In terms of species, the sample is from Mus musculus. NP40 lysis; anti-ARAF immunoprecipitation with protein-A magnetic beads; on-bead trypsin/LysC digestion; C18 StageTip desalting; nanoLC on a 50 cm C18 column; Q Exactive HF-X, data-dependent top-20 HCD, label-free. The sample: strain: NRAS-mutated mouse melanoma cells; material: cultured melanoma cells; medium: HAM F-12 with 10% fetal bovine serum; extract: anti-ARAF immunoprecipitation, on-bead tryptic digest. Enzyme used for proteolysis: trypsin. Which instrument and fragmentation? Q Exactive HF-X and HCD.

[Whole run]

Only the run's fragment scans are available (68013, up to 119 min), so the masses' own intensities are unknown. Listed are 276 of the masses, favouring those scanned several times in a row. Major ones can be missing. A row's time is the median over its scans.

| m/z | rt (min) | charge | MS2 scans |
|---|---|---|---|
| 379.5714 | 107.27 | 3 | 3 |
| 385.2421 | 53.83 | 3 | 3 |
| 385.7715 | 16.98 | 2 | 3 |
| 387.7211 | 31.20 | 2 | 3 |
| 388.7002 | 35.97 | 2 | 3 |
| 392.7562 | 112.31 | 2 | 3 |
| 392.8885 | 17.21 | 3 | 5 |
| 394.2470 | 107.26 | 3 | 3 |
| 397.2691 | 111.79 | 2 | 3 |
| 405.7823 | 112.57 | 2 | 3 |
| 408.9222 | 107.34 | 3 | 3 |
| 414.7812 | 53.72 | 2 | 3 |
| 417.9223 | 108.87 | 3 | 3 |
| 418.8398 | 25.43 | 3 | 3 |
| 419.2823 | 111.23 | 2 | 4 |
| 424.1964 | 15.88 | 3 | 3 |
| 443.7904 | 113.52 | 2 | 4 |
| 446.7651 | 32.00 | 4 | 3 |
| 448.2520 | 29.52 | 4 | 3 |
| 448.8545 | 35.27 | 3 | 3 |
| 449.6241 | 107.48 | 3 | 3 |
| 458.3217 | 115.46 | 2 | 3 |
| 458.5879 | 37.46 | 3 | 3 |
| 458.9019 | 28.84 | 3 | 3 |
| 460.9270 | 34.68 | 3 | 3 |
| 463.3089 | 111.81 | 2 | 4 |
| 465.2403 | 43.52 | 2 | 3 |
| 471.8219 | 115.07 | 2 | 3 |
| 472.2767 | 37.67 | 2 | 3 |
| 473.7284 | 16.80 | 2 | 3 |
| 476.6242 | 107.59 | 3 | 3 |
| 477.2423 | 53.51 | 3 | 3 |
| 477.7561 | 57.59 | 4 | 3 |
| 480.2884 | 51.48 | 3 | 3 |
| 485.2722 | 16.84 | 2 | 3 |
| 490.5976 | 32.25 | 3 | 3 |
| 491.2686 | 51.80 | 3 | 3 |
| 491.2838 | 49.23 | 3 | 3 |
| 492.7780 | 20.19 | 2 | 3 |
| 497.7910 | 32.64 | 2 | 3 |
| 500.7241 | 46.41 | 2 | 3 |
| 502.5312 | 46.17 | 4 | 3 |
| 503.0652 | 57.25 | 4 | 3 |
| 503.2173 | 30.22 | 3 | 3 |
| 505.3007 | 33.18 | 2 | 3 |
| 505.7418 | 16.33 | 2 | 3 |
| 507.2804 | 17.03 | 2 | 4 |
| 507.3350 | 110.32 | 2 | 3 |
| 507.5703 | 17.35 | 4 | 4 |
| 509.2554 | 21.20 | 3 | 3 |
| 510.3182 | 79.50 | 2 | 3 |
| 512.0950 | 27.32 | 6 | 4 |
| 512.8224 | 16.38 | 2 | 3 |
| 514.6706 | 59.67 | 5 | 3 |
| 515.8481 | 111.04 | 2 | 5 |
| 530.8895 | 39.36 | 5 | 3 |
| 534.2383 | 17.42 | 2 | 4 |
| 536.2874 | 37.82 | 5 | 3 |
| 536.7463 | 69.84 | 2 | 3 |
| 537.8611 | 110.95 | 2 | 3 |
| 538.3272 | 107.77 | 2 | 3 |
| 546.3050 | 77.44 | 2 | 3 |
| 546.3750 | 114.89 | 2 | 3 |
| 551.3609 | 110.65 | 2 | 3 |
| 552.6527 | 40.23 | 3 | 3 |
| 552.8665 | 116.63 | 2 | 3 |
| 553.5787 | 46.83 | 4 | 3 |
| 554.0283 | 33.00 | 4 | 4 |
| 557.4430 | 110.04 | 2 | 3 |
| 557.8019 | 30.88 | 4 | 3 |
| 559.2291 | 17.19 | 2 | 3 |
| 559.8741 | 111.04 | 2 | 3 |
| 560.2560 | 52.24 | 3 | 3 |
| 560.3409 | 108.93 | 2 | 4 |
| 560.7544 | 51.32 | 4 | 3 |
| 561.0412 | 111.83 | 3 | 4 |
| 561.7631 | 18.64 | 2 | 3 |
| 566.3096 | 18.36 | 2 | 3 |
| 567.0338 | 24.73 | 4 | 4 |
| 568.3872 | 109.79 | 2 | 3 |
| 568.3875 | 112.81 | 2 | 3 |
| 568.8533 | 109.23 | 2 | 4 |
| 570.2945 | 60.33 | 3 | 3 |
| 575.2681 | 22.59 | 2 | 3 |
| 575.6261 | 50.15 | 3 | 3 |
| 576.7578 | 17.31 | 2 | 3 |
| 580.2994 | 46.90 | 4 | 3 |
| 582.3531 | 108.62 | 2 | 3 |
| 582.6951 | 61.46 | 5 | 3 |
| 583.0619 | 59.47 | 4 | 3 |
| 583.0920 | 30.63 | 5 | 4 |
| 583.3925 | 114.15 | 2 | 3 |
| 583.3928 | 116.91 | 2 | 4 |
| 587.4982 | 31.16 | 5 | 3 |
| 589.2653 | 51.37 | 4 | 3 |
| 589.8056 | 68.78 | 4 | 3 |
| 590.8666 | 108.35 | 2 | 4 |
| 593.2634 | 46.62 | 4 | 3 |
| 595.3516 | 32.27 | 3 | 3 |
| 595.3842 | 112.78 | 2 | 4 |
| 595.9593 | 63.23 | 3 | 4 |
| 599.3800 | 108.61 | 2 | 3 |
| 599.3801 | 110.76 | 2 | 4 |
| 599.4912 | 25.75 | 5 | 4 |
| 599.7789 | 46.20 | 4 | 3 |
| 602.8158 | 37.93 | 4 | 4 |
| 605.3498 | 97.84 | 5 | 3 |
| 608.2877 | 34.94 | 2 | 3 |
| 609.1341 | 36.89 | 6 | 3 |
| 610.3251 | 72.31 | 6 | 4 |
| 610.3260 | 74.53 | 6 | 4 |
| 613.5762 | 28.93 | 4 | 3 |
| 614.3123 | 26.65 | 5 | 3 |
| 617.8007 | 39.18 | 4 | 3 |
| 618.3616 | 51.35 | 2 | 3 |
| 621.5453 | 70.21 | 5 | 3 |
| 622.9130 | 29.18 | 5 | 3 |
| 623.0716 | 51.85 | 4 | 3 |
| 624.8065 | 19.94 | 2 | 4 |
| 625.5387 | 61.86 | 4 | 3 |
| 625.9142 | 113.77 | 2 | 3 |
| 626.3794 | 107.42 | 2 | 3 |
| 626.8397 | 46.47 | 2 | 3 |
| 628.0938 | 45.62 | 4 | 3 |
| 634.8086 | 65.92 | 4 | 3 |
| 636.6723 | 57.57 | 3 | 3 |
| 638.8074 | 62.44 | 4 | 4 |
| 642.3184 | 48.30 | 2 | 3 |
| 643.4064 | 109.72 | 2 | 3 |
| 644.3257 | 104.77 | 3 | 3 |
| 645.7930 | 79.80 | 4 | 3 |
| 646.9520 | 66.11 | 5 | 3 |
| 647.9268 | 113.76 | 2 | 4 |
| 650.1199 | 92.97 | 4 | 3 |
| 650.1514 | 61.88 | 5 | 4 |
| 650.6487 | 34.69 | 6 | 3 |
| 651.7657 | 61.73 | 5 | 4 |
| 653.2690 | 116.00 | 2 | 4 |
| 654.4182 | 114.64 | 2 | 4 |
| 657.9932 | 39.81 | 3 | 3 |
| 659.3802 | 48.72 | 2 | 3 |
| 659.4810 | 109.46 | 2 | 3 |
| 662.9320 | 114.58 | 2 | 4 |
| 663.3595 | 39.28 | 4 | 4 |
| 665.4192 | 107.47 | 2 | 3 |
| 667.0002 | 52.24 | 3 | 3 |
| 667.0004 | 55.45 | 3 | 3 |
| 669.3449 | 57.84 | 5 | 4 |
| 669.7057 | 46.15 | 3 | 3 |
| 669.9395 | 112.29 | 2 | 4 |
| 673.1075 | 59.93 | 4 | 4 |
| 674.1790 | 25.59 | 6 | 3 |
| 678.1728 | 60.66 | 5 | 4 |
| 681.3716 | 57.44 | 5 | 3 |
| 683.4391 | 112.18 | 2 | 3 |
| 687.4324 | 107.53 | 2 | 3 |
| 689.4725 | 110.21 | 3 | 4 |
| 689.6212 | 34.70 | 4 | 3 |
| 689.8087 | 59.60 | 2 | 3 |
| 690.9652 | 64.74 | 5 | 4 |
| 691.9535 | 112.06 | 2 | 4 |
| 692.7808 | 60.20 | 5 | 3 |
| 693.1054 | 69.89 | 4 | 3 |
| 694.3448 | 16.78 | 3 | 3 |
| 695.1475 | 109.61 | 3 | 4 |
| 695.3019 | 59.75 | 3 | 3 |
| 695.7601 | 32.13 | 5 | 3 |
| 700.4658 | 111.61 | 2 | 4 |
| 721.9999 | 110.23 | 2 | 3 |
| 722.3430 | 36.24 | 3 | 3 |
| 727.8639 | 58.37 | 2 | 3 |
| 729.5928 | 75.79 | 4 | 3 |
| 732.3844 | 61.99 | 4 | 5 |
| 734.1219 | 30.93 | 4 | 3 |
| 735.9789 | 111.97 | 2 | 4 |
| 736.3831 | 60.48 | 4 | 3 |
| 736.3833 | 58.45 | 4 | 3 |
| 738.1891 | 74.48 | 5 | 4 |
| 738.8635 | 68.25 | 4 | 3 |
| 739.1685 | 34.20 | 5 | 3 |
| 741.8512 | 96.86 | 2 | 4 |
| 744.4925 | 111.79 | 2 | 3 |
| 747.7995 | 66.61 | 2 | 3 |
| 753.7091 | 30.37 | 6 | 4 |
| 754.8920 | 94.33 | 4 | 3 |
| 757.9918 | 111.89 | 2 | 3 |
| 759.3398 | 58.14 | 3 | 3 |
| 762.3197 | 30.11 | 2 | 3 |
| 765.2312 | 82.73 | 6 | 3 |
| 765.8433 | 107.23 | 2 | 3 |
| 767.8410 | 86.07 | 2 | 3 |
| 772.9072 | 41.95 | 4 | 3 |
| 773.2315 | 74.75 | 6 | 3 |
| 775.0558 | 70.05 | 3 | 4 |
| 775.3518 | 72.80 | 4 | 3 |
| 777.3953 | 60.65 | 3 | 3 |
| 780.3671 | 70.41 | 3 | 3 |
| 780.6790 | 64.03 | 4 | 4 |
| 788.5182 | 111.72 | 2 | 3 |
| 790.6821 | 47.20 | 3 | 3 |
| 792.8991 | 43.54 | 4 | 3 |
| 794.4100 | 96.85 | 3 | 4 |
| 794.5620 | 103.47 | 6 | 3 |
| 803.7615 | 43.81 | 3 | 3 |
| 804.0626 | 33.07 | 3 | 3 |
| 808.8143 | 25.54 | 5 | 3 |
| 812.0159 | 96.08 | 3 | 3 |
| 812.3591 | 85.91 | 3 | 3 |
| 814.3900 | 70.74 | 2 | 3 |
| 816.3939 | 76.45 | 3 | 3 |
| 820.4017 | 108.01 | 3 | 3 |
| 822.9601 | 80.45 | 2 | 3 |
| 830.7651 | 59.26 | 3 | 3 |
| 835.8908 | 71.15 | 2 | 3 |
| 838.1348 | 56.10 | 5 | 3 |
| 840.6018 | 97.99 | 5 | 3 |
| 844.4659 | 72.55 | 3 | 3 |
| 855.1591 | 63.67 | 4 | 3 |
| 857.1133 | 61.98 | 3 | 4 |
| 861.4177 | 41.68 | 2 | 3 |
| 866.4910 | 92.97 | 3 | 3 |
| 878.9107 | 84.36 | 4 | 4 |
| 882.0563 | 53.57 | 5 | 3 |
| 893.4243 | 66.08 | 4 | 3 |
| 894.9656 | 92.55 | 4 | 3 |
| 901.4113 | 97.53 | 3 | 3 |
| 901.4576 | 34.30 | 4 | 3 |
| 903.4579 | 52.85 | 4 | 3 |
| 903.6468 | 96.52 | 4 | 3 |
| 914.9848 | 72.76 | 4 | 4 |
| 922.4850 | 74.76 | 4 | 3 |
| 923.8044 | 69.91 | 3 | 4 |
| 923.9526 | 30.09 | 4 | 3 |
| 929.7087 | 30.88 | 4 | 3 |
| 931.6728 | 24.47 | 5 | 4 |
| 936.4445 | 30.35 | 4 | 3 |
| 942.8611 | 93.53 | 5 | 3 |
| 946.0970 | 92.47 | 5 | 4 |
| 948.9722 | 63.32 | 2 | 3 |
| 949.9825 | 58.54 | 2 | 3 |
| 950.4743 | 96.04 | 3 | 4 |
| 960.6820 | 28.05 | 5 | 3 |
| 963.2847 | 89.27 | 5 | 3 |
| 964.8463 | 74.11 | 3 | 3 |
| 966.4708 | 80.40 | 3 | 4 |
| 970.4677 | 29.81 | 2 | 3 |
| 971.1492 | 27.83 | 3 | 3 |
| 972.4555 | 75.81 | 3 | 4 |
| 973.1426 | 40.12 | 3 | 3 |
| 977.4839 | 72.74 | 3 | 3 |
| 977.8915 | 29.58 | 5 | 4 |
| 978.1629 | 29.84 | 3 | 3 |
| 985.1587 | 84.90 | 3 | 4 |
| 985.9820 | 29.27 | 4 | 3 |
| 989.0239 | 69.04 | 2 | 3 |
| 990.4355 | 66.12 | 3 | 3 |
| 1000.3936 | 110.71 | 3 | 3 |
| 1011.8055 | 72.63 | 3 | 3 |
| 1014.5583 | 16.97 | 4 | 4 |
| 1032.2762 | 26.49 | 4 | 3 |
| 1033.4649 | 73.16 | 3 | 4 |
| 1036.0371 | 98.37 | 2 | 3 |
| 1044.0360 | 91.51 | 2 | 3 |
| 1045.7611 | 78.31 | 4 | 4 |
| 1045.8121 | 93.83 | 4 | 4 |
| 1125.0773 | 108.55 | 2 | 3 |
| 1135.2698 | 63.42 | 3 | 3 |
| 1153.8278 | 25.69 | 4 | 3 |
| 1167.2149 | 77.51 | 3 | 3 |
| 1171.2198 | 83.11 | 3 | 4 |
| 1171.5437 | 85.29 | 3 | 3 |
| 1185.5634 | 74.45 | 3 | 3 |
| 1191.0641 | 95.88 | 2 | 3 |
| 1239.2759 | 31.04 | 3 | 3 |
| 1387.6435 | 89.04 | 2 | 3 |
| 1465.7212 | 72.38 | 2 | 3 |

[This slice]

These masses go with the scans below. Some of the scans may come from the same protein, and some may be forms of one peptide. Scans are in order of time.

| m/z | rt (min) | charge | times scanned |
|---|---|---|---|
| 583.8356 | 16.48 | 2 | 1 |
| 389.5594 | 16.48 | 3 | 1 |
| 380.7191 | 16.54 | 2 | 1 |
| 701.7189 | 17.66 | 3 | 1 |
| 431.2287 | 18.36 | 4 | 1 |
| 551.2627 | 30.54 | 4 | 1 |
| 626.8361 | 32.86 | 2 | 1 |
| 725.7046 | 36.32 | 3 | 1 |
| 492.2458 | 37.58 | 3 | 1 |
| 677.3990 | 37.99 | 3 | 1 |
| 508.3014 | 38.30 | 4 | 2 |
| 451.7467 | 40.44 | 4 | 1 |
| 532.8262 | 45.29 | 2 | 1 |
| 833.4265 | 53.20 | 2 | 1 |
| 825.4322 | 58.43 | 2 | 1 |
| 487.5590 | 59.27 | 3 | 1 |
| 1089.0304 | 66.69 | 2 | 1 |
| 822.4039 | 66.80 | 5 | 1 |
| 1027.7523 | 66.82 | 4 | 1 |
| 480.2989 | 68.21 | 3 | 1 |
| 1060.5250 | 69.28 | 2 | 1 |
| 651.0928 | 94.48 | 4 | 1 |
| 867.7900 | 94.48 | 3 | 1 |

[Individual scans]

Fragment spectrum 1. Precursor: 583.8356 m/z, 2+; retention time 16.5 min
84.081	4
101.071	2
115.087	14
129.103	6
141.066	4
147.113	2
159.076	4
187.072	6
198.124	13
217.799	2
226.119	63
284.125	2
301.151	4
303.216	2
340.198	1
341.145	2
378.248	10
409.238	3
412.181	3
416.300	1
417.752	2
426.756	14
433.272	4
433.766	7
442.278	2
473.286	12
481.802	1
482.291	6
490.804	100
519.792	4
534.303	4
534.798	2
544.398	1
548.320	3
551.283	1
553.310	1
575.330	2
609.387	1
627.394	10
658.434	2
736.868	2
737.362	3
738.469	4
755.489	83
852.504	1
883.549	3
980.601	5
Peaks accounted for: 84.081 (K-NH3 immonium) | 101.071 (Q immonium) | 129.103 (y1-H2O) | 147.113 (y1) | 159.076 (a2) | 187.072 (b2) | 198.124 (internal PQ-CO) | 226.119 (internal PQ) | 284.125 (b3) | 303.216 (y2) | 340.198 (internal PNK) | 341.145 (internal DPQ) | 378.248 (y6++) | 412.181 (b4) | 416.300 (y3) | 433.766 (y7-NH3++) | 442.278 (y7++) | 482.291 (y8-NH3++) | 490.804 (y8++) | 544.398 (y4) | 548.320 (y9++) | 609.387 (internal PNKIR) | 658.434 (y5) | 738.469 (y6-NH3) | 755.489 (y6) | 883.549 (y7) | 980.601 (y8)
Proposed peptides:
* ADPQPNKIRK (confidence 0.99)

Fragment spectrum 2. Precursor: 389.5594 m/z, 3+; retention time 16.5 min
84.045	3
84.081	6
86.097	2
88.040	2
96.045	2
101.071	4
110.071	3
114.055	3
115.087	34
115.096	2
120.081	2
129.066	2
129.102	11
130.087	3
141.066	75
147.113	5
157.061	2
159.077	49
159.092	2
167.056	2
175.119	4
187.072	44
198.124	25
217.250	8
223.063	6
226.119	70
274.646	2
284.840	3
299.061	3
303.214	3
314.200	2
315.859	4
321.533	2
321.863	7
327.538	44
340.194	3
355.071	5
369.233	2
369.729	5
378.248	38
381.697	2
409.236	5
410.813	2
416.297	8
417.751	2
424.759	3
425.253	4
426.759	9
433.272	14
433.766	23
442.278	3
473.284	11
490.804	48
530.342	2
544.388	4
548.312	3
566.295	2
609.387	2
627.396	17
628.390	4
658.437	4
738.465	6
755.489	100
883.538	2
The same neutral mass as scan 1, in a different charge state and at about the same time. The peaks in common include scan 1's y4, y5, y6, y6++, y7, y7++, y8++ and y9++.
Peaks accounted for: 84.045 (Q-NH3 immonium) | 84.081 (K-NH3 immonium) | 86.097 (L/I immonium) | 88.040 (D immonium) | 101.071 (Q immonium) | 129.102 (y1-H2O) | 130.087 (y1-NH3) | 147.113 (y1) | 159.077 (a2) | 187.072 (b2) | 198.124 (internal PQ-CO) | 226.119 (internal PQ) | 303.214 (y2) | 327.538 (y8+++) | 378.248 (y6++) | 416.297 (y3) | 433.766 (y7-NH3++) | 442.278 (y7++) | 490.804 (y8++) | 544.388 (y4) | 548.312 (y9++) | 609.387 (internal PNKIR) | 658.437 (y5) | 738.465 (y6-NH3) | 755.489 (y6) | 883.538 (y7)
Proposed peptides:
* ADPQPNKIRK (confidence 0.99)

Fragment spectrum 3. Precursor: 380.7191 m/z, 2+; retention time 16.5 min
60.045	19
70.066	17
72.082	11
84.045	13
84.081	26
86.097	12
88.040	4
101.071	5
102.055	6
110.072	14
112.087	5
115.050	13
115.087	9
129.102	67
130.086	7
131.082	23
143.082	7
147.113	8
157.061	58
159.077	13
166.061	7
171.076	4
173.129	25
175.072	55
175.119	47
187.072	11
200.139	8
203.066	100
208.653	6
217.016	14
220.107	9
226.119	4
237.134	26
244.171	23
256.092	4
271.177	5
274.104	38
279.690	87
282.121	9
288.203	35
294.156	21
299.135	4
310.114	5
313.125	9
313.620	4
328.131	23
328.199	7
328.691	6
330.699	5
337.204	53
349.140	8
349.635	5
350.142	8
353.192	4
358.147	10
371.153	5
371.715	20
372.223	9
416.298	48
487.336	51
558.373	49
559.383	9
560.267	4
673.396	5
Peaks accounted for: 60.045 (a1) | 84.081 (K-NH3 immonium) | 86.097 (L/I immonium) | 88.040 (D immonium) | 112.087 (R-NH3 immonium) | 115.087 (internal AA-CO) | 143.082 (internal AA) | 159.077 (internal DA-CO) | 175.072 (a2) | 175.119 (y1) | 187.072 (internal DA) | 200.139 (internal AK) | 203.066 (b2) | 244.171 (y4++) | 256.092 (b3-H2O) | 271.177 (y2-NH3) | 274.104 (b3) | 279.690 (y5++) | 288.203 (y2) | 328.199 (y6-H2O++) | 328.691 (y6-NH3++) | 337.204 (y6++) | 371.715 (p-H2O++) | 416.298 (y3) | 487.336 (y4) | 558.373 (y5) | 673.396 (y6)
Proposed peptides:
* SDAAKLR (confidence 0.95)

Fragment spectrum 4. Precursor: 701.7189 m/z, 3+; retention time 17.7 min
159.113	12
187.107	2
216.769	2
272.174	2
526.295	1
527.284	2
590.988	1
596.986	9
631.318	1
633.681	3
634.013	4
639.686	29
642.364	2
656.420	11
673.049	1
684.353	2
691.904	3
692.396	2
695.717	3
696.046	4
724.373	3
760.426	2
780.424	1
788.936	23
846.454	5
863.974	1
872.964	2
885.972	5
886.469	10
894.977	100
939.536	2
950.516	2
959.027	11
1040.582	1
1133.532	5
Peaks accounted for: 159.113 (a2) | 187.107 (b2) | 272.174 (y2) | 527.284 (b5) | 596.986 (y16+++) | 639.686 (y17+++) | 642.364 (y11++) | 656.420 (y5) | 691.904 (y12++) | 695.717 (p-H2O+++) | 696.046 (p-NH3+++) | 724.373 (b14++) | 760.426 (y13++) | 780.424 (y14-NH3++) | 788.936 (y14++) | 846.454 (y15++) | 885.972 (y16-H2O++) | 886.469 (y16-NH3++) | 894.977 (y16++) | 939.536 (y8) | 950.516 (y17-NH3++) | 959.027 (y17++) | 1040.582 (y9)
Proposed peptides:
* SVKPDGHVSRTPADQKKPR (confidence 0.99)

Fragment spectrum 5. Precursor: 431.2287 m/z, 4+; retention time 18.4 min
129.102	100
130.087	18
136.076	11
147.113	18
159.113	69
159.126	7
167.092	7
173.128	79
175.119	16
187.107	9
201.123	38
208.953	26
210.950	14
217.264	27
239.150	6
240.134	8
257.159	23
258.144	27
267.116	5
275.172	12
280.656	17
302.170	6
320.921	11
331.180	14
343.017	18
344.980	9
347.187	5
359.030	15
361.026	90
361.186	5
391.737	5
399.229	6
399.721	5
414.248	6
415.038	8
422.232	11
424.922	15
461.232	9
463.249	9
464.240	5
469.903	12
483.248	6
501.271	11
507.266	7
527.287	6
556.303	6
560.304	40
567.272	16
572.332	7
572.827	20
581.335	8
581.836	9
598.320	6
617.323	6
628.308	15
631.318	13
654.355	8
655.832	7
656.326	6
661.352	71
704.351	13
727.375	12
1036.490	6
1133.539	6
Compared with scan 4, this peptide measures about 381.25 Da lighter. Recurring here: that scan's b2 and b5. Shifted by that mass, divided by the ion's charge: scan 4's y5 to 275.172 (y2 here), y12++ to 501.271 (y9++ here), y14++ to 598.320 (y11++ here), y15++ to 655.832 (y12++ here), y16++ to 704.351 (y13++ here).
Peaks accounted for: 129.102 (y1-H2O) | 130.087 (y1-NH3) | 147.113 (y1) | 159.113 (a2) | 187.107 (b2) | 257.159 (y2-H2O) | 258.144 (y2-NH3) | 275.172 (y2) | 361.186 (b7++) | 461.232 (y4) | 469.903 (y13+++) | 483.248 (b14+++) | 501.271 (y9++) | 527.287 (b5) | 567.272 (b6-NH3) | 598.320 (y11++) | 655.832 (y12++) | 704.351 (y13++)
Proposed peptides:
* SVKPDGHVSRTPADQK (confidence 0.99)

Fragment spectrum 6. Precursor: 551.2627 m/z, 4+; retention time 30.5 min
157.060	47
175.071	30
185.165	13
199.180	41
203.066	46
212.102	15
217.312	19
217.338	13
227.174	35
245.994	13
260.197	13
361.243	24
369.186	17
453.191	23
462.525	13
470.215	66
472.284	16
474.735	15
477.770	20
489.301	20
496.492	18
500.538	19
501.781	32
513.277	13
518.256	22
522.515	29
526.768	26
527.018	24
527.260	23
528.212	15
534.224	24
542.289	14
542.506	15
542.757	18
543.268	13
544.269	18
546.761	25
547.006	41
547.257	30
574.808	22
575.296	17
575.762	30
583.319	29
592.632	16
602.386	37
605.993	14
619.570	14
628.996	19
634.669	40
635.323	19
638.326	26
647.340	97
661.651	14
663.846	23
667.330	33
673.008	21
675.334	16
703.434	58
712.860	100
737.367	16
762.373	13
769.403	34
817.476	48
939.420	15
Peaks accounted for: 175.071 (a2) | 203.066 (b2) | 212.102 (internal PN) | 260.197 (y2) | 361.243 (y3) | 462.525 (b12+++) | 470.215 (b9-H3PO4++) | 472.284 (y4-NH3) | 477.770 (y8++) | 489.301 (y4) | 500.538 (b13+++) | 526.768 (p-H3PO4++++) | 527.018 (p-H3PO4++++ M+1) | 534.224 (b14+++) | 546.761 (p-H2O++++) | 547.006 (p-NH3++++) | 547.257 (p-NH3++++ M+1) | 574.808 (y10-NH3++) | 575.762 (b11-H3PO4++) | 583.319 (y10++) | 592.632 (y15+++) | 602.386 (y5) | 638.326 (y16+++) | 667.330 (y17+++) | 703.434 (y6) | 817.476 (y7) | 939.420 (b9-H3PO4)
Proposed peptides:
* SDSHSRSLS[Phospho]PNHNTLQTLK (confidence 0.50)
* SDSHSRS[Phospho]LSPNHNTLQTLK (confidence 0.20)
* SDSHS[Phospho]RSLSPNHNTLQTLK (confidence 0.15)
* SDS[Phospho]HSRSLSPNHNTLQTLK (confidence 0.05)

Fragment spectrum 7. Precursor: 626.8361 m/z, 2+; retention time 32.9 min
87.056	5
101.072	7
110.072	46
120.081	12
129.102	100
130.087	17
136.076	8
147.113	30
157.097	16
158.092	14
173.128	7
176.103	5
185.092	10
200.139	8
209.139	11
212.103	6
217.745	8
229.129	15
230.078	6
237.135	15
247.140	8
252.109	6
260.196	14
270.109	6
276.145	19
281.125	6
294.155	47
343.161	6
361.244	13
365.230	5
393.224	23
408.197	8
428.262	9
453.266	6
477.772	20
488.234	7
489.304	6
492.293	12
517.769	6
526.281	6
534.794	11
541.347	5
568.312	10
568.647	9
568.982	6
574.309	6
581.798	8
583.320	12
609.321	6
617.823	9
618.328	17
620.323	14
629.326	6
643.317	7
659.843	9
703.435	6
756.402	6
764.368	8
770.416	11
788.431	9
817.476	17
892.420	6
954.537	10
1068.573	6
Peaks accounted for: 87.056 (N immonium) | 101.072 (Q immonium) | 110.072 (H immonium) | 129.102 (y1-H2O) | 130.087 (y1-NH3) | 147.113 (y1) | 157.097 (a2) | 185.092 (b2) | 260.196 (y2) | 281.125 (b3-H2O) | 361.244 (y3) | 477.772 (y8++) | 488.234 (b9-H2O++) | 489.304 (y4) | 526.281 (y9-NH3++) | 534.794 (y9++) | 574.309 (y10-H2O++) | 583.320 (y10++) | 618.328 (p-NH3++) | 703.435 (y6) | 764.368 (b7) | 817.476 (y7) | 892.420 (b8) | 954.537 (y8) | 1068.573 (y9)
Proposed peptides:
* SPNHNTLQTLK (confidence 0.99)

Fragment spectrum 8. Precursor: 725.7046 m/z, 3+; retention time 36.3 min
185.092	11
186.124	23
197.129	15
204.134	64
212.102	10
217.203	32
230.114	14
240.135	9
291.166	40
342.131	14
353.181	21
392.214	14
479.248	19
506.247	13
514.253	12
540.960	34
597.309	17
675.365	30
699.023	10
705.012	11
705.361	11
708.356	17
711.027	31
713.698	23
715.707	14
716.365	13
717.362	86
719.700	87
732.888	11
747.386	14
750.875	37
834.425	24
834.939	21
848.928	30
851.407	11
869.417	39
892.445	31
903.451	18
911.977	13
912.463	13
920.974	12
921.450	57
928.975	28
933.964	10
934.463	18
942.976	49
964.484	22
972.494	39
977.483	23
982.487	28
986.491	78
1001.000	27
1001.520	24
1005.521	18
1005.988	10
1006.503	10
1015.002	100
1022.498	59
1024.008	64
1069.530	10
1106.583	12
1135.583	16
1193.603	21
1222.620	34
Peaks accounted for: 186.124 (y2-H2O) | 197.129 (a2) | 204.134 (y2) | 291.166 (y3) | 353.181 (b3) | 392.214 (y4) | 479.248 (y5) | 597.309 (y12++) | 675.365 (y7) | 719.700 (p-H2O+++) | 732.888 (y15++) | 750.875 (b14++) | 848.928 (b16++) | 851.407 (b8-H2O) | 869.417 (b8) | 892.445 (b17++) | 903.451 (y18-NH3++) | 911.977 (y18++) | 933.964 (b18-H2O++) | 934.463 (b18-NH3++) | 942.976 (b18++) | 964.484 (b9-H2O) | 977.483 (b19-H2O++) | 982.487 (b9) | 986.491 (b19++) | 1005.521 (y10) | 1005.988 (b20-H2O++) | 1006.503 (b20-NH3++) | 1015.002 (b20++) | 1024.008 (y20-NH3++) | 1069.530 (b10) | 1106.583 (y11) | 1193.603 (y12)
Proposed peptides:
* [Gln->pyro-Glu]-QLQSDRGTISTSSRPVSTSGK (confidence 0.99)
Another precursor seems to contribute: QTSLTSSQLTEEK (2+), giving 230.114 (b2) | 506.247 (y4) | 747.386 (y6) | 834.425 (y7) | 921.450 (y8) | 1022.498 (y9) | 1135.583 (y10) | 1222.620 (y11)

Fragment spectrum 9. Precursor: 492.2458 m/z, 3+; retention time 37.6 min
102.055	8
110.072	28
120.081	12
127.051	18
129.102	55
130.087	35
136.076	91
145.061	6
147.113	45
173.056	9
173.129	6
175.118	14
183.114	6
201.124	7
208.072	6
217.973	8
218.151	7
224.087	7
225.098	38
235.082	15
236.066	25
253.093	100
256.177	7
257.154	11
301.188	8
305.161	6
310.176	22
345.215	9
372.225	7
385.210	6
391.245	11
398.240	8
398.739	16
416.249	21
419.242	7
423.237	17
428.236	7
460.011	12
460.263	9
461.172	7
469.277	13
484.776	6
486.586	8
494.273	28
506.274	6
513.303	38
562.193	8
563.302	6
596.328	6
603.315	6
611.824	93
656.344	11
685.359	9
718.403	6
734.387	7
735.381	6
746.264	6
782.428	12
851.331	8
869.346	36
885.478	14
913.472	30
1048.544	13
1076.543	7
Peaks accounted for: 110.072 (H immonium) | 120.081 (F immonium) | 127.051 (b2++) | 129.102 (y1-H2O) | 130.087 (y1-NH3) | 136.076 (Y immonium) | 147.113 (y1) | 225.098 (a2) | 235.082 (b2-H2O) | 253.093 (b2) | 310.176 (y2) | 563.302 (y10++) | 603.315 (y11-NH3++) | 611.824 (y11++)
Proposed peptides:
* DHPFLRGGPGMYK (confidence 0.90)

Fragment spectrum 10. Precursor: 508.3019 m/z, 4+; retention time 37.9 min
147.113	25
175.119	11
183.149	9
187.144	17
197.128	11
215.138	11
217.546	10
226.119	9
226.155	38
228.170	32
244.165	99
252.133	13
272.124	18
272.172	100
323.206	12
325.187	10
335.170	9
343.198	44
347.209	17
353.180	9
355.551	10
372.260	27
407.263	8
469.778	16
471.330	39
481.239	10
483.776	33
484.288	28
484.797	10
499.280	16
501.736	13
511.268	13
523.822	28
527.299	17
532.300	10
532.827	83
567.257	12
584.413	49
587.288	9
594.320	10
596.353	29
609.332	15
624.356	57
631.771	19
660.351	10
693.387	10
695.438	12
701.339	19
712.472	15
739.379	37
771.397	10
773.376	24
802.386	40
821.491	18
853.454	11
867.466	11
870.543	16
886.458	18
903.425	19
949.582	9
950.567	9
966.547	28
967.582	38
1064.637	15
Peaks accounted for: 147.113 (y1) | 226.155 (y2-H2O) | 228.170 (b2) | 244.165 (y2) | 252.133 (internal PPG) | 323.206 (y9+++) | 325.187 (b3-H2O) | 343.198 (b3) | 353.180 (internal PPGT) | 355.551 (y10+++) | 372.260 (y3) | 407.263 (y7++) | 471.330 (y4) | 481.239 (internal PPGTQ) | 483.776 (b9++) | 511.268 (internal PPKGM) | 523.822 (y10-H2O++) | 527.299 (internal PKGMI) | 532.300 (b10++) | 532.827 (y10++) | 584.413 (y5) | 596.353 (b17+++) | 609.332 (b12++) | 624.356 (internal PPKGMI) | 695.438 (y6-NH3) | 712.472 (y6) | 853.454 (b8) | 870.543 (y8) | 949.582 (y9-H2O) | 950.567 (y9-NH3) | 966.547 (b9) | 967.582 (y9) | 1064.637 (y10)
Proposed peptides:
* VKDPPKGMIPPGTQLVKPK (confidence 0.99)

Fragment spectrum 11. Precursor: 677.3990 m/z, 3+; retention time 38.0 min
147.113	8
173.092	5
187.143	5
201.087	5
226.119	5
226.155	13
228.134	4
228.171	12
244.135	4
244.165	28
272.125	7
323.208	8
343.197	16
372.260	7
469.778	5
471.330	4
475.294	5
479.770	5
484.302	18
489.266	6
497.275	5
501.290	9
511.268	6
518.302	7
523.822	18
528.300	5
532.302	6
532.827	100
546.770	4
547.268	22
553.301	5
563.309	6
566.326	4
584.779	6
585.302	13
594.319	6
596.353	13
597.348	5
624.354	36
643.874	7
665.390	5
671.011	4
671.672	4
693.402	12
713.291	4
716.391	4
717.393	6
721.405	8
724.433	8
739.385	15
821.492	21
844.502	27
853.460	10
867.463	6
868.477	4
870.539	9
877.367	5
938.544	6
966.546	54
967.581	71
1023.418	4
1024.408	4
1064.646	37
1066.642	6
The same neutral mass as scan 10, at another charge and at about the same time. Recurring here: scan 10's b10++, y1, y2, y3, y4, y8, y10 and y10++.
Peaks accounted for: 147.113 (y1) | 226.155 (y2-H2O) | 228.171 (b2) | 244.165 (y2) | 323.208 (internal PPK) | 343.197 (b3) | 372.260 (y3) | 471.330 (y4) | 475.294 (y9-H2O++) | 484.302 (y9++) | 497.275 (internal PGTQL) | 511.268 (internal PPKGM) | 523.822 (y10-H2O++) | 532.302 (b10++) | 532.827 (y10++) | 624.354 (internal PPKGMI) | 844.502 (y16++) | 853.460 (b8) | 870.539 (y8) | 938.544 (a9) | 966.546 (b9) | 1064.646 (y10)
Proposed peptides:
* VKDPPKGMIPPGTQLVKPK (confidence 0.99)

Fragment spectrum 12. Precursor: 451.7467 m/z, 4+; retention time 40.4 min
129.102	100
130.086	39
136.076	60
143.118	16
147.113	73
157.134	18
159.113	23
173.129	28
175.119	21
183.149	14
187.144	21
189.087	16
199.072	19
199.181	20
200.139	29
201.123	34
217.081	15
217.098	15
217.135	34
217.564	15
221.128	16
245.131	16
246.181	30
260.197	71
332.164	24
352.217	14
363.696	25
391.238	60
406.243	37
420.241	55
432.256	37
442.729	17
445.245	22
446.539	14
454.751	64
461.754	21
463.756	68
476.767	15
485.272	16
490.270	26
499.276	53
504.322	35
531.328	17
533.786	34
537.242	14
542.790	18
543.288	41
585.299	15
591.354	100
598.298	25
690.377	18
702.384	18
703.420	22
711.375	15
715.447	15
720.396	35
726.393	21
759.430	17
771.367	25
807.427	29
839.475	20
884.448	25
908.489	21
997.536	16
Peaks accounted for: 129.102 (y1-H2O) | 130.086 (y1-NH3) | 147.113 (y1) | 173.129 (internal LS-CO) | 189.087 (internal SE-CO) | 199.072 (internal SE-H2O) | 201.123 (internal LS) | 217.081 (internal SE) | 217.135 (internal LM-CO) | 245.131 (internal LM) | 260.197 (y2) | 332.164 (internal SLM) | 363.696 (b7++) | 391.238 (y3) | 420.241 (b8++) | 445.245 (internal SLML) | 454.751 (b9-H2O++) | 463.756 (b9++) | 490.270 (b10-H2O++) | 499.276 (b10++) | 504.322 (y4) | 533.786 (b11-H2O++) | 542.790 (b11++) | 591.354 (y5) | 598.298 (internal PRGTEG) | 702.384 (y6-H2O) | 720.396 (y6) | 726.393 (b7) | 807.427 (y7) | 839.475 (b8) | 908.489 (b9-H2O) | 997.536 (b10)
Proposed peptides:
* KPRGTEGLSASESLMLK (confidence 0.99)

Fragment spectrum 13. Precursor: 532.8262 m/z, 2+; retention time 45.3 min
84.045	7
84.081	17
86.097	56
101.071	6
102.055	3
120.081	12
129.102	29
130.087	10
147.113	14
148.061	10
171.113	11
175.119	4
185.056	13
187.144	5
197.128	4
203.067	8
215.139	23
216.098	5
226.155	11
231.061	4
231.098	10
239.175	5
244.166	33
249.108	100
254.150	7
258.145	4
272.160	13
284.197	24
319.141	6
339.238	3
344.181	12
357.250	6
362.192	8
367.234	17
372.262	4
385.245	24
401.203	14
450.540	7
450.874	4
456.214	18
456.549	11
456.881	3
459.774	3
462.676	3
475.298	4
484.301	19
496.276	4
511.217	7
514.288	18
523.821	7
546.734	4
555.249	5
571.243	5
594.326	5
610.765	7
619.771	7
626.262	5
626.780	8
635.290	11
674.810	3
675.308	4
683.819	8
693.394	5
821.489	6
Relative to scan 11, the neutral mass is about 965.54 Da lighter. Shared peaks include scan 11's y1, y2, y3 and y9++.
Peaks accounted for: 84.045 (Q-NH3 immonium) | 84.081 (K-NH3 immonium) | 86.097 (L/I immonium) | 101.071 (Q immonium) | 129.102 (y1-H2O) | 130.087 (y1-NH3) | 147.113 (y1) | 226.155 (y2-H2O) | 244.166 (y2) | 284.197 (y5-NH3++) | 372.262 (y3) | 459.774 (b9++) | 475.298 (y9-H2O++) | 484.301 (y9++) | 523.821 (p-H2O++) | 594.326 (b6) | 693.394 (b7) | 821.489 (b8)
Proposed peptides:
* PPGTQLVKPK (confidence 0.99)

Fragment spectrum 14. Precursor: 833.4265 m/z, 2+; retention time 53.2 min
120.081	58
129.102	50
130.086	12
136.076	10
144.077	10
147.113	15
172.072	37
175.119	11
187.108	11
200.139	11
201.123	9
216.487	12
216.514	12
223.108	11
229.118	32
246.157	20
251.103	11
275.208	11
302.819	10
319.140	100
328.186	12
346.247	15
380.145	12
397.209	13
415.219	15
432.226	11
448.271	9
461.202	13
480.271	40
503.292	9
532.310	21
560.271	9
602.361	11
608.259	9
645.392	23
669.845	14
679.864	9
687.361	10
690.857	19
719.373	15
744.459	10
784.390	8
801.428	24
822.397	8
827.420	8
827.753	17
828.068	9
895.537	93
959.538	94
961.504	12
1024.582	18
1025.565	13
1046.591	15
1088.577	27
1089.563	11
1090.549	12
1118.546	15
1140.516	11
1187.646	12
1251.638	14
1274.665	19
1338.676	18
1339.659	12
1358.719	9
Peaks accounted for: 136.076 (Y immonium) | 175.119 (y1) | 201.123 (a2) | 229.118 (b2) | 246.157 (y2) | 328.186 (b3) | 380.145 (internal SYE) | 397.209 (b4-H2O) | 415.219 (b4) | 448.271 (y8-CH4SO++) | 480.271 (y8++) | 503.292 (y4) | 560.271 (b5-H2O) | 602.361 (y5) | 669.845 (y11++) | 719.373 (y12++) | 801.428 (p-CH4SO++) | 895.537 (y8-CH4SO) | 959.538 (y8) | 1024.582 (y9-CH4SO) | 1088.577 (y9) | 1187.646 (y10-CH4SO) | 1251.638 (y10) | 1338.676 (y11)
Proposed peptides:
* LDVSYEPM[Oxidation]IVKEAR (confidence 0.99)

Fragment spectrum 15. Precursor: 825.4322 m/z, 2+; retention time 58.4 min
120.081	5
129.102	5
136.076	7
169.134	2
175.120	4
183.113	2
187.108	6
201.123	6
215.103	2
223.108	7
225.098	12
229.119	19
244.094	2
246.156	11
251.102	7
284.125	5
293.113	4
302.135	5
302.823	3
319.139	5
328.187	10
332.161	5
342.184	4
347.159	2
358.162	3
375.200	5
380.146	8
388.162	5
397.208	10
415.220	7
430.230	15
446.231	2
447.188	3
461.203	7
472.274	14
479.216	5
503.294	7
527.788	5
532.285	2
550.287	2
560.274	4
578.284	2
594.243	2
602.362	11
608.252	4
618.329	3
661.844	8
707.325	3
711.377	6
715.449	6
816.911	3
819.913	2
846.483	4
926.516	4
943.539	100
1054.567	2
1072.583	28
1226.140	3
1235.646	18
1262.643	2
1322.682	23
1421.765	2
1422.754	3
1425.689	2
Against scan 14, this peptide measures about 15.99 Da lighter. Recurring here: that scan's b2, b3, b4, y1, y2, y4 and y5. Moved by the same mass, divided by the ion's charge: scan 14's y8 to 943.539, y8++ to 472.274, y9 to 1072.583, y10 to 1235.646, y11 to 1322.682.
Peaks accounted for: 136.076 (Y immonium) | 175.120 (y1) | 187.108 (internal VS) | 201.123 (a2) | 215.103 (internal DV) | 223.108 (internal SY-CO) | 229.119 (b2) | 246.156 (y2) | 251.102 (internal SY) | 284.125 (internal DVS-H2O) | 293.113 (internal YE) | 302.135 (internal DVS) | 328.187 (b3) | 342.184 (internal PMI) | 375.200 (y3) | 380.146 (internal SYE) | 397.208 (b4-H2O) | 415.220 (b4) | 472.274 (y8++) | 479.216 (internal VSYE) | 503.294 (y4) | 527.788 (y9-H2O++) | 550.287 (a5) | 560.274 (b5-H2O) | 578.284 (b5) | 602.362 (y5) | 618.329 (y10++) | 661.844 (y11++) | 707.325 (b6) | 711.377 (y12++) | 715.449 (y6) | 816.911 (p-NH3++) | 846.483 (y7) | 926.516 (y8-NH3) | 943.539 (y8) | 1054.567 (y9-H2O) | 1072.583 (y9) | 1235.646 (y10) | 1322.682 (y11)
Proposed peptides:
* LDVSYEPMIVKEAR (confidence 0.99)

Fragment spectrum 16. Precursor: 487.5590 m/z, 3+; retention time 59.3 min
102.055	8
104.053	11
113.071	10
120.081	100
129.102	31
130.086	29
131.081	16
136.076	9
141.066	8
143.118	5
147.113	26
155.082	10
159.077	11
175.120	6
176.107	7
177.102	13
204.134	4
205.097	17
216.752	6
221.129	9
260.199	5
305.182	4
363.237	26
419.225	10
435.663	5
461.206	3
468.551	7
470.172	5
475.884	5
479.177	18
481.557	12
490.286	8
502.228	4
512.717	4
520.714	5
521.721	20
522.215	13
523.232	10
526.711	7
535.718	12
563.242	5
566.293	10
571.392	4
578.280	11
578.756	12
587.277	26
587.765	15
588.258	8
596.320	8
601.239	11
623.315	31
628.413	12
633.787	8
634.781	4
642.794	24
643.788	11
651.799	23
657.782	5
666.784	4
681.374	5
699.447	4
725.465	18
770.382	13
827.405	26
Peaks accounted for: 102.055 (E immonium) | 104.053 (M immonium) | 129.102 (y1-H2O) | 130.086 (y1-NH3) | 131.081 (a2) | 141.066 (b2-H2O) | 147.113 (y1) | 159.077 (b2) | 260.199 (y2) | 468.551 (y13+++) | 481.557 (p-H2O+++) | 502.228 (y9++) | 578.280 (y11-H2O++) | 578.756 (y11-NH3++) | 587.277 (y11++) | 642.794 (y12-H2O++) | 651.799 (y12++)
Proposed peptides:
* GTEGLSASESLMLK plus a calcium ion in place of two protons (+37.947 Da), site not determined (confidence 0.40)

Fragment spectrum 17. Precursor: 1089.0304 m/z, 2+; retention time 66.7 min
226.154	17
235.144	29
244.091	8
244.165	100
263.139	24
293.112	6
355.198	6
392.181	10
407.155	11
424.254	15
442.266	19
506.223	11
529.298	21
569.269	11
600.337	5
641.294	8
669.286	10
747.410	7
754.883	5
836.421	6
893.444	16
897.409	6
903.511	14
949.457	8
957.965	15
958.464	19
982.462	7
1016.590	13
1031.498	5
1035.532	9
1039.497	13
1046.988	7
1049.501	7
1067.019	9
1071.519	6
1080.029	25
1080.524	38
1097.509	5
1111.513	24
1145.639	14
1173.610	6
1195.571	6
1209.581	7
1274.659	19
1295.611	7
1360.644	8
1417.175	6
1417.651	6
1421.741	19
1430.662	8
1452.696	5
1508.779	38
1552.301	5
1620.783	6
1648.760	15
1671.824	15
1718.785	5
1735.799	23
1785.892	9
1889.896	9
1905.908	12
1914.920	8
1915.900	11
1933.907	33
Peaks accounted for: 226.154 (y2-H2O) | 235.144 (a2) | 244.091 (internal EN) | 244.165 (y2) | 263.139 (b2) | 293.112 (internal YE) | 392.181 (b3) | 407.155 (internal YEN) | 424.254 (y4-H2O) | 442.266 (y4) | 506.223 (b4) | 529.298 (y5) | 600.337 (y6) | 641.294 (a5) | 669.286 (b5) | 747.410 (y7) | 754.883 (y13++) | 836.421 (y14++) | 893.444 (y15++) | 903.511 (y8) | 949.457 (y16-NH3++) | 957.965 (y16++) | 958.464 (y16++ M+1) | 1016.590 (y9) | 1039.497 (y17++) | 1080.029 (p-H2O++) | 1080.524 (p-NH3++) | 1145.639 (y10) | 1274.659 (y11) | 1421.741 (y12) | 1430.662 (b11) | 1508.779 (y13) | 1648.760 (b13) | 1671.824 (y14) | 1718.785 (b14-NH3) | 1735.799 (b14) | 1785.892 (y15) | 1905.908 (a16) | 1914.920 (y16) | 1915.900 (b16-H2O) | 1933.907 (b16)
Proposed peptides:
* VYENYSFEELRFASPTPK (confidence 0.99)

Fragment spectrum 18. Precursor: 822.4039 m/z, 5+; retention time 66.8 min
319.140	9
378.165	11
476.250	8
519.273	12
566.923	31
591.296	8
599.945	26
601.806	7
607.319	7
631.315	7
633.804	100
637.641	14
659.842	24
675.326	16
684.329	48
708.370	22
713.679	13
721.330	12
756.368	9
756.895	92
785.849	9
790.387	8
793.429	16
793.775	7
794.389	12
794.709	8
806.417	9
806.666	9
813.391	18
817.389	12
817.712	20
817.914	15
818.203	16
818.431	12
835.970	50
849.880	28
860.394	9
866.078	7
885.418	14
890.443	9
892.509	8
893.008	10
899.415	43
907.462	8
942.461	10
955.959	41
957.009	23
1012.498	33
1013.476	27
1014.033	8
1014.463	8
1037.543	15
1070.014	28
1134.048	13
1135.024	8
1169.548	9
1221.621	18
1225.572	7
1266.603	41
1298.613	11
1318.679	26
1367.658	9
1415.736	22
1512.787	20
Peaks accounted for: 476.250 (internal PPPPS) | 519.273 (y9++) | 566.923 (b14+++) | 599.945 (b15+++) | 607.319 (y5) | 637.641 (b16+++) | 659.842 (y12++) | 708.370 (y13++) | 713.679 (b18+++) | 721.330 (b12++) | 756.368 (b19+++) | 756.895 (y14++) | 785.849 (b13++) | 793.429 (y7) | 849.880 (b14++) | 866.078 (b22+++) | 899.415 (b15++) | 955.959 (b16++) | 1012.498 (b17++) | 1037.543 (y9) | 1070.014 (b18++) | 1134.048 (b19++) | 1221.621 (y11) | 1225.572 (b21-H2O++) | 1298.613 (b22++) | 1318.679 (y12) | 1415.736 (y13) | 1512.787 (y14)
Proposed peptides:
* DRGGNQYLRHEDEQVLLDQNSQPPPPSPFSVQAFNK (confidence 0.90)
Another precursor seems to contribute: FETPGVM[Oxidation]QFSVEEK (2+), giving 378.165 (b3) | 591.296 (y5) | 1169.548 (y10) | 1266.603 (y11) | 1367.658 (y12)

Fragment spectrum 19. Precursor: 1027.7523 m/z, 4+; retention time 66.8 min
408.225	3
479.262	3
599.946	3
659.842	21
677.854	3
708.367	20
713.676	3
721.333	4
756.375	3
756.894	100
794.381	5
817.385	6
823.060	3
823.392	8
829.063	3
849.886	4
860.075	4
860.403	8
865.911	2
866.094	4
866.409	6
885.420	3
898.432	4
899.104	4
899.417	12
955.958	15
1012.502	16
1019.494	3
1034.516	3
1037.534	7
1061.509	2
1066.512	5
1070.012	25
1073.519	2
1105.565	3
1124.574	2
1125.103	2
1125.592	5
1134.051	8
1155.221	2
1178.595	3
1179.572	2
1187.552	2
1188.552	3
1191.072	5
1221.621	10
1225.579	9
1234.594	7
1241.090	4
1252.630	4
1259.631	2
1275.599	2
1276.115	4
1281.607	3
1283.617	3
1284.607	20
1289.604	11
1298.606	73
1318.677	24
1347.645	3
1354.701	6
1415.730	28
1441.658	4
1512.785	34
The same neutral mass as scan 18, at another charge and at about the same time. Recurring here: that scan's y9, y11, y12, y12++, y13, y13++, y14 and y14++.
Peaks accounted for: 408.225 (y3) | 479.262 (y4) | 599.946 (b15+++) | 659.842 (y12++) | 708.367 (y13++) | 713.676 (b18+++) | 721.333 (b12++) | 756.375 (b19+++) | 756.894 (y14++) | 794.381 (b20+++) | 823.392 (b21+++) | 849.886 (b14++) | 898.432 (b23+++) | 899.417 (b15++) | 955.958 (b16++) | 1012.502 (b17++) | 1037.534 (y9) | 1061.509 (b18-NH3++) | 1070.012 (b18++) | 1124.574 (y10) | 1134.051 (b19++) | 1179.572 (b10-H2O) | 1191.072 (b20++) | 1221.621 (y11) | 1225.579 (b21-H2O++) | 1234.594 (b21++) | 1289.604 (b22-H2O++) | 1298.606 (b22++) | 1318.677 (y12) | 1415.730 (y13) | 1441.658 (b12) | 1512.785 (y14)
Proposed peptides:
* DRGGNQYLRHEDEQVLLDQNSQPPPPSPFSVQAFNK (confidence 0.90)

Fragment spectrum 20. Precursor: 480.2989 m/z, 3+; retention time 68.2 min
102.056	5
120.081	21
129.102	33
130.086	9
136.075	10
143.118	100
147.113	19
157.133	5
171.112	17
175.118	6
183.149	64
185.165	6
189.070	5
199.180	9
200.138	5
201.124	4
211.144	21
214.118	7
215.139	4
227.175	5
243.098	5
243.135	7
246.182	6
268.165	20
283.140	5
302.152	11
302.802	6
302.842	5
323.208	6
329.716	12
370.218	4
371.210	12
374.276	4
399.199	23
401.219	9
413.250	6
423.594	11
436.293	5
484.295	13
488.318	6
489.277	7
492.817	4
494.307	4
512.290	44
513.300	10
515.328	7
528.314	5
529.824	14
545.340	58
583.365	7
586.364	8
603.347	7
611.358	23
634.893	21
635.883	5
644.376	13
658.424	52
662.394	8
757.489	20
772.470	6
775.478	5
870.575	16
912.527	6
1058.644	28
Peaks accounted for: 129.102 (y1-H2O) | 130.086 (y1-NH3) | 143.118 (a2) | 147.113 (y1) | 171.112 (b2) | 183.149 (internal IP-CO) | 189.070 (internal GM) | 211.144 (internal IP) | 246.182 (y2) | 268.165 (b3) | 302.152 (internal IGM) | 329.716 (y6++) | 374.276 (y3) | 401.219 (internal GMLV) | 413.250 (internal LGNK) | 423.594 (y12+++) | 488.318 (y4) | 512.290 (internal PIGML) | 528.314 (y5-NH3) | 529.824 (y10++) | 545.340 (y5) | 586.364 (y11++) | 611.358 (internal PIGMLV) | 634.893 (y12++) | 658.424 (y6) | 757.489 (y7) | 870.575 (y8) | 1058.644 (y10)
Proposed peptides:
* GIPIGMLVLGNKVK (confidence 0.99)

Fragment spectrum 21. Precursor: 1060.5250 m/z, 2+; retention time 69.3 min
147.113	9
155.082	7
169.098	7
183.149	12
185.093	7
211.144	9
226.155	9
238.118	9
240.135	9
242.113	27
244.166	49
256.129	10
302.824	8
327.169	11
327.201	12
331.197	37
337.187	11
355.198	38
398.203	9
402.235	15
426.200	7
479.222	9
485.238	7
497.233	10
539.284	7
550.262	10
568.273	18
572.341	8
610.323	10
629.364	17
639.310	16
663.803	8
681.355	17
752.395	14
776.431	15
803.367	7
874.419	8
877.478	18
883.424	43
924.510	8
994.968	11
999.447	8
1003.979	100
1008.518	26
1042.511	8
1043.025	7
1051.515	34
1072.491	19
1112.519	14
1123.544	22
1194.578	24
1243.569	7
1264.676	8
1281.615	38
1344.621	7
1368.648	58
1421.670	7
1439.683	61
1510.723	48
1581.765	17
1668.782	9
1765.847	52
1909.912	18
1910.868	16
Peaks accounted for: 147.113 (y1) | 155.082 (internal PG) | 183.149 (a2) | 185.093 (internal SP) | 211.144 (b2) | 226.155 (y2-H2O) | 238.118 (internal PSA-H2O) | 242.113 (internal PGS) | 244.166 (y2) | 256.129 (internal PSA) | 327.169 (internal PSAA) | 327.201 (a4) | 331.197 (y3) | 337.187 (b4-H2O) | 355.198 (b4) | 398.203 (internal PSAAA) | 402.235 (y4) | 426.200 (internal PGSPS) | 485.238 (internal PSAAAS) | 497.233 (internal PGSPSA) | 539.284 (b6) | 572.341 (y6) | 610.323 (b7) | 629.364 (y7) | 681.355 (b8) | 752.395 (b9) | 776.431 (y8) | 874.419 (y19-H2O++) | 877.478 (y9) | 883.424 (y19++) | 994.968 (y22-H2O++) | 1003.979 (y22++) | 1008.518 (y10) | 1051.515 (p-H2O++) | 1112.519 (b13) | 1123.544 (y11) | 1194.578 (y12) | 1243.569 (b14) | 1281.615 (y13) | 1344.621 (b15) | 1368.648 (y14) | 1421.670 (y15-H2O) | 1439.683 (y15) | 1510.723 (y16) | 1581.765 (y17) | 1668.782 (y18) | 1765.847 (y19) | 1909.912 (y21)
Proposed peptides:
* IPGSPSAAASSADMTFGGLASPK (confidence 0.99)

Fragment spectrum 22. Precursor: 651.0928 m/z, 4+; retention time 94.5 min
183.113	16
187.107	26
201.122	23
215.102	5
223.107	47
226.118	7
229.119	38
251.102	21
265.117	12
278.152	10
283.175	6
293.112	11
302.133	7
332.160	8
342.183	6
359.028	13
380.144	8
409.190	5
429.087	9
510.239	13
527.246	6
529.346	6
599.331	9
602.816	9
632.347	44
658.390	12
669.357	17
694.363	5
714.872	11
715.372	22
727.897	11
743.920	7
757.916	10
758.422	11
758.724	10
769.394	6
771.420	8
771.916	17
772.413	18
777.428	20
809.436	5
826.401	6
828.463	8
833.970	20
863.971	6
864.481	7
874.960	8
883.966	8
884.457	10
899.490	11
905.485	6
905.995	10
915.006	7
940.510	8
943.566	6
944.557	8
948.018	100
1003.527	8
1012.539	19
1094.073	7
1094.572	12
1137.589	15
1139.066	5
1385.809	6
Relative to scan 15, this peptide measures about 951.49 Da heavier. Shared peaks include scan 15's b2. Shifted by that mass, divided by the ion's charge: that scan's y8++ to 948.018 (y16++ here), y10++ to 1094.073 (y18++ here), y11++ to 1137.589 (y19++ here).
Peaks accounted for: 187.107 (internal VS) | 201.122 (a2) | 215.102 (internal DV) | 223.107 (internal SY-CO) | 229.119 (b2) | 251.102 (internal SY) | 265.117 (internal YE-CO) | 278.152 (y2) | 293.112 (internal YE) | 302.133 (internal DVS) | 342.183 (internal PMI) | 380.144 (internal SYE) | 409.190 (y3) | 510.239 (y4) | 599.331 (y10++) | 632.347 (y16+++) | 694.363 (y6) | 727.897 (y12++) | 758.724 (y19+++) | 777.428 (y13++) | 833.970 (y14++) | 899.490 (y15++) | 948.018 (y16++) | 1003.527 (y17-H2O++) | 1012.539 (y17++) | 1094.073 (y18++) | 1094.572 (y18++ M+1) | 1137.589 (y19++)
Proposed peptides:
* LDVSYEPMIVKEARYIAITMMK (confidence 0.99)

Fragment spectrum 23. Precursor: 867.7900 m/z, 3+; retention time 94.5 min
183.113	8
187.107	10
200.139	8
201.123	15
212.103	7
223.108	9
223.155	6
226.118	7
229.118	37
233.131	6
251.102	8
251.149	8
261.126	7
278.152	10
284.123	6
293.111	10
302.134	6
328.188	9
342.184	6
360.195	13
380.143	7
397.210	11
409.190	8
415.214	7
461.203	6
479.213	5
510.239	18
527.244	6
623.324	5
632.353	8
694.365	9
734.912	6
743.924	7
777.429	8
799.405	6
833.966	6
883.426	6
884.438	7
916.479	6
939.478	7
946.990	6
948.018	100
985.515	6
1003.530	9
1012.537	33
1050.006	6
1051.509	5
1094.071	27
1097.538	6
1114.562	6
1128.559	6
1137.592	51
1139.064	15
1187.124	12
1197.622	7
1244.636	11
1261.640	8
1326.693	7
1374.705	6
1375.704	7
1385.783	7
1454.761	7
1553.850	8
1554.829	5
The same neutral mass as scan 22, in a different charge state and at about the same time. Recurring here: that scan's y4, y6, y13++, y14++, y16++, y17++, y18++ and y19++.
Peaks accounted for: 187.107 (internal VS) | 201.123 (a2) | 223.108 (internal SY-CO) | 229.118 (b2) | 251.102 (internal SY) | 261.126 (y2-NH3) | 278.152 (y2) | 284.123 (internal DVS-H2O) | 293.111 (internal YE) | 302.134 (internal DVS) | 328.188 (b3) | 342.184 (internal PMI) | 380.143 (internal SYE) | 397.210 (b4-H2O) | 409.190 (y3) | 415.214 (b4) | 479.213 (internal VSYE) | 510.239 (y4) | 623.324 (y5) | 694.365 (y6) | 777.429 (y13++) | 833.966 (y14++) | 948.018 (y16++) | 1003.530 (y17-H2O++) | 1012.537 (y17++) | 1094.071 (y18++) | 1137.592 (y19++) | 1187.124 (y20++) | 1244.636 (y21++) | 1326.693 (y11) | 1454.761 (y12) | 1553.850 (y13)
Proposed peptides:
* LDVSYEPMIVKEARYIAITMMK (confidence 0.99)

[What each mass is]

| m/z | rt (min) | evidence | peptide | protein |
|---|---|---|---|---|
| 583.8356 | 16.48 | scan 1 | ADPQPNKIRK | Mycbp2 |
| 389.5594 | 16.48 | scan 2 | ADPQPNKIRK | Mycbp2 |
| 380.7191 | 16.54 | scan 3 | SDAAKLR | Mycbp2 |
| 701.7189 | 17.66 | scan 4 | SVKPDGHVSRTPADQKKPR | Mycbp2 |
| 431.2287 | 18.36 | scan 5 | SVKPDGHVSRTPADQK | Mycbp2 |
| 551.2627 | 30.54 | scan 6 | SDSHSRSLS[Phospho]PNHNTLQTLK (site uncertain) | Mycbp2 |
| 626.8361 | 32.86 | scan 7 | SPNHNTLQTLK | Mycbp2 |
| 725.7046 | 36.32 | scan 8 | [Gln->pyro-Glu]-QLQSDRGTISTSSRPVSTSGK | Mycbp2 |
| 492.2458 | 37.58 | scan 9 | DHPFLRGGPGMYK | Mycbp2 |
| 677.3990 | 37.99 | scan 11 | VKDPPKGMIPPGTQLVKPK | Mycbp2 |
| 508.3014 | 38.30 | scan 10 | VKDPPKGMIPPGTQLVKPK | Mycbp2 |
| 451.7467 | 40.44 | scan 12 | KPRGTEGLSASESLMLK | Mycbp2 |
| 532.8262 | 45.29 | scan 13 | PPGTQLVKPK | Mycbp2 |
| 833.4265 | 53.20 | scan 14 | LDVSYEPM[Oxidation]IVKEAR | Mycbp2 |
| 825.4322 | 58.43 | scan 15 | LDVSYEPMIVKEAR | Mycbp2 |
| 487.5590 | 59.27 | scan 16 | GTEGLSASESLMLK plus a calcium ion in place of two protons (+37.947 Da), site not determined (only a guess) | Mycbp2, if the peptide is right |
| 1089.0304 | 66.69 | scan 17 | VYENYSFEELRFASPTPK | Mycbp2 |
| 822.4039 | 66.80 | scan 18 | DRGGNQYLRHEDEQVLLDQNSQPPPPSPFSVQAFNK | Mycbp2 |
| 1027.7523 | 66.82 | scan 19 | DRGGNQYLRHEDEQVLLDQNSQPPPPSPFSVQAFNK | Mycbp2 |
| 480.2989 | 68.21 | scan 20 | GIPIGMLVLGNKVK | Mycbp2 |
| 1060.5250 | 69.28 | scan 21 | IPGSPSAAASSADMTFGGLASPK | Mycbp2 |
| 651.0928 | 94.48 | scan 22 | LDVSYEPMIVKEARYIAITMMK | Mycbp2 |
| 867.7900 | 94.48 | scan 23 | LDVSYEPMIVKEARYIAITMMK | Mycbp2 |

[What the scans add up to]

- Scans 1, 2, 3, 4, 5, 6, 7, 8, 9, 10, 11, 12, 13, 14, 15, 17, 18, 19, 20, 21, 22 and 23: 17 peptides of E3 ubiquitin-protein ligase MYCBP2 (Mycbp2, Q7TPH6). These scans cover residues 2328-2390, 2437-2465, 2600-2612, 2631-2644, 2681-2716, 2783-2803 and 2813-2871 of its 4749 residues. Scan 16 may belong here too.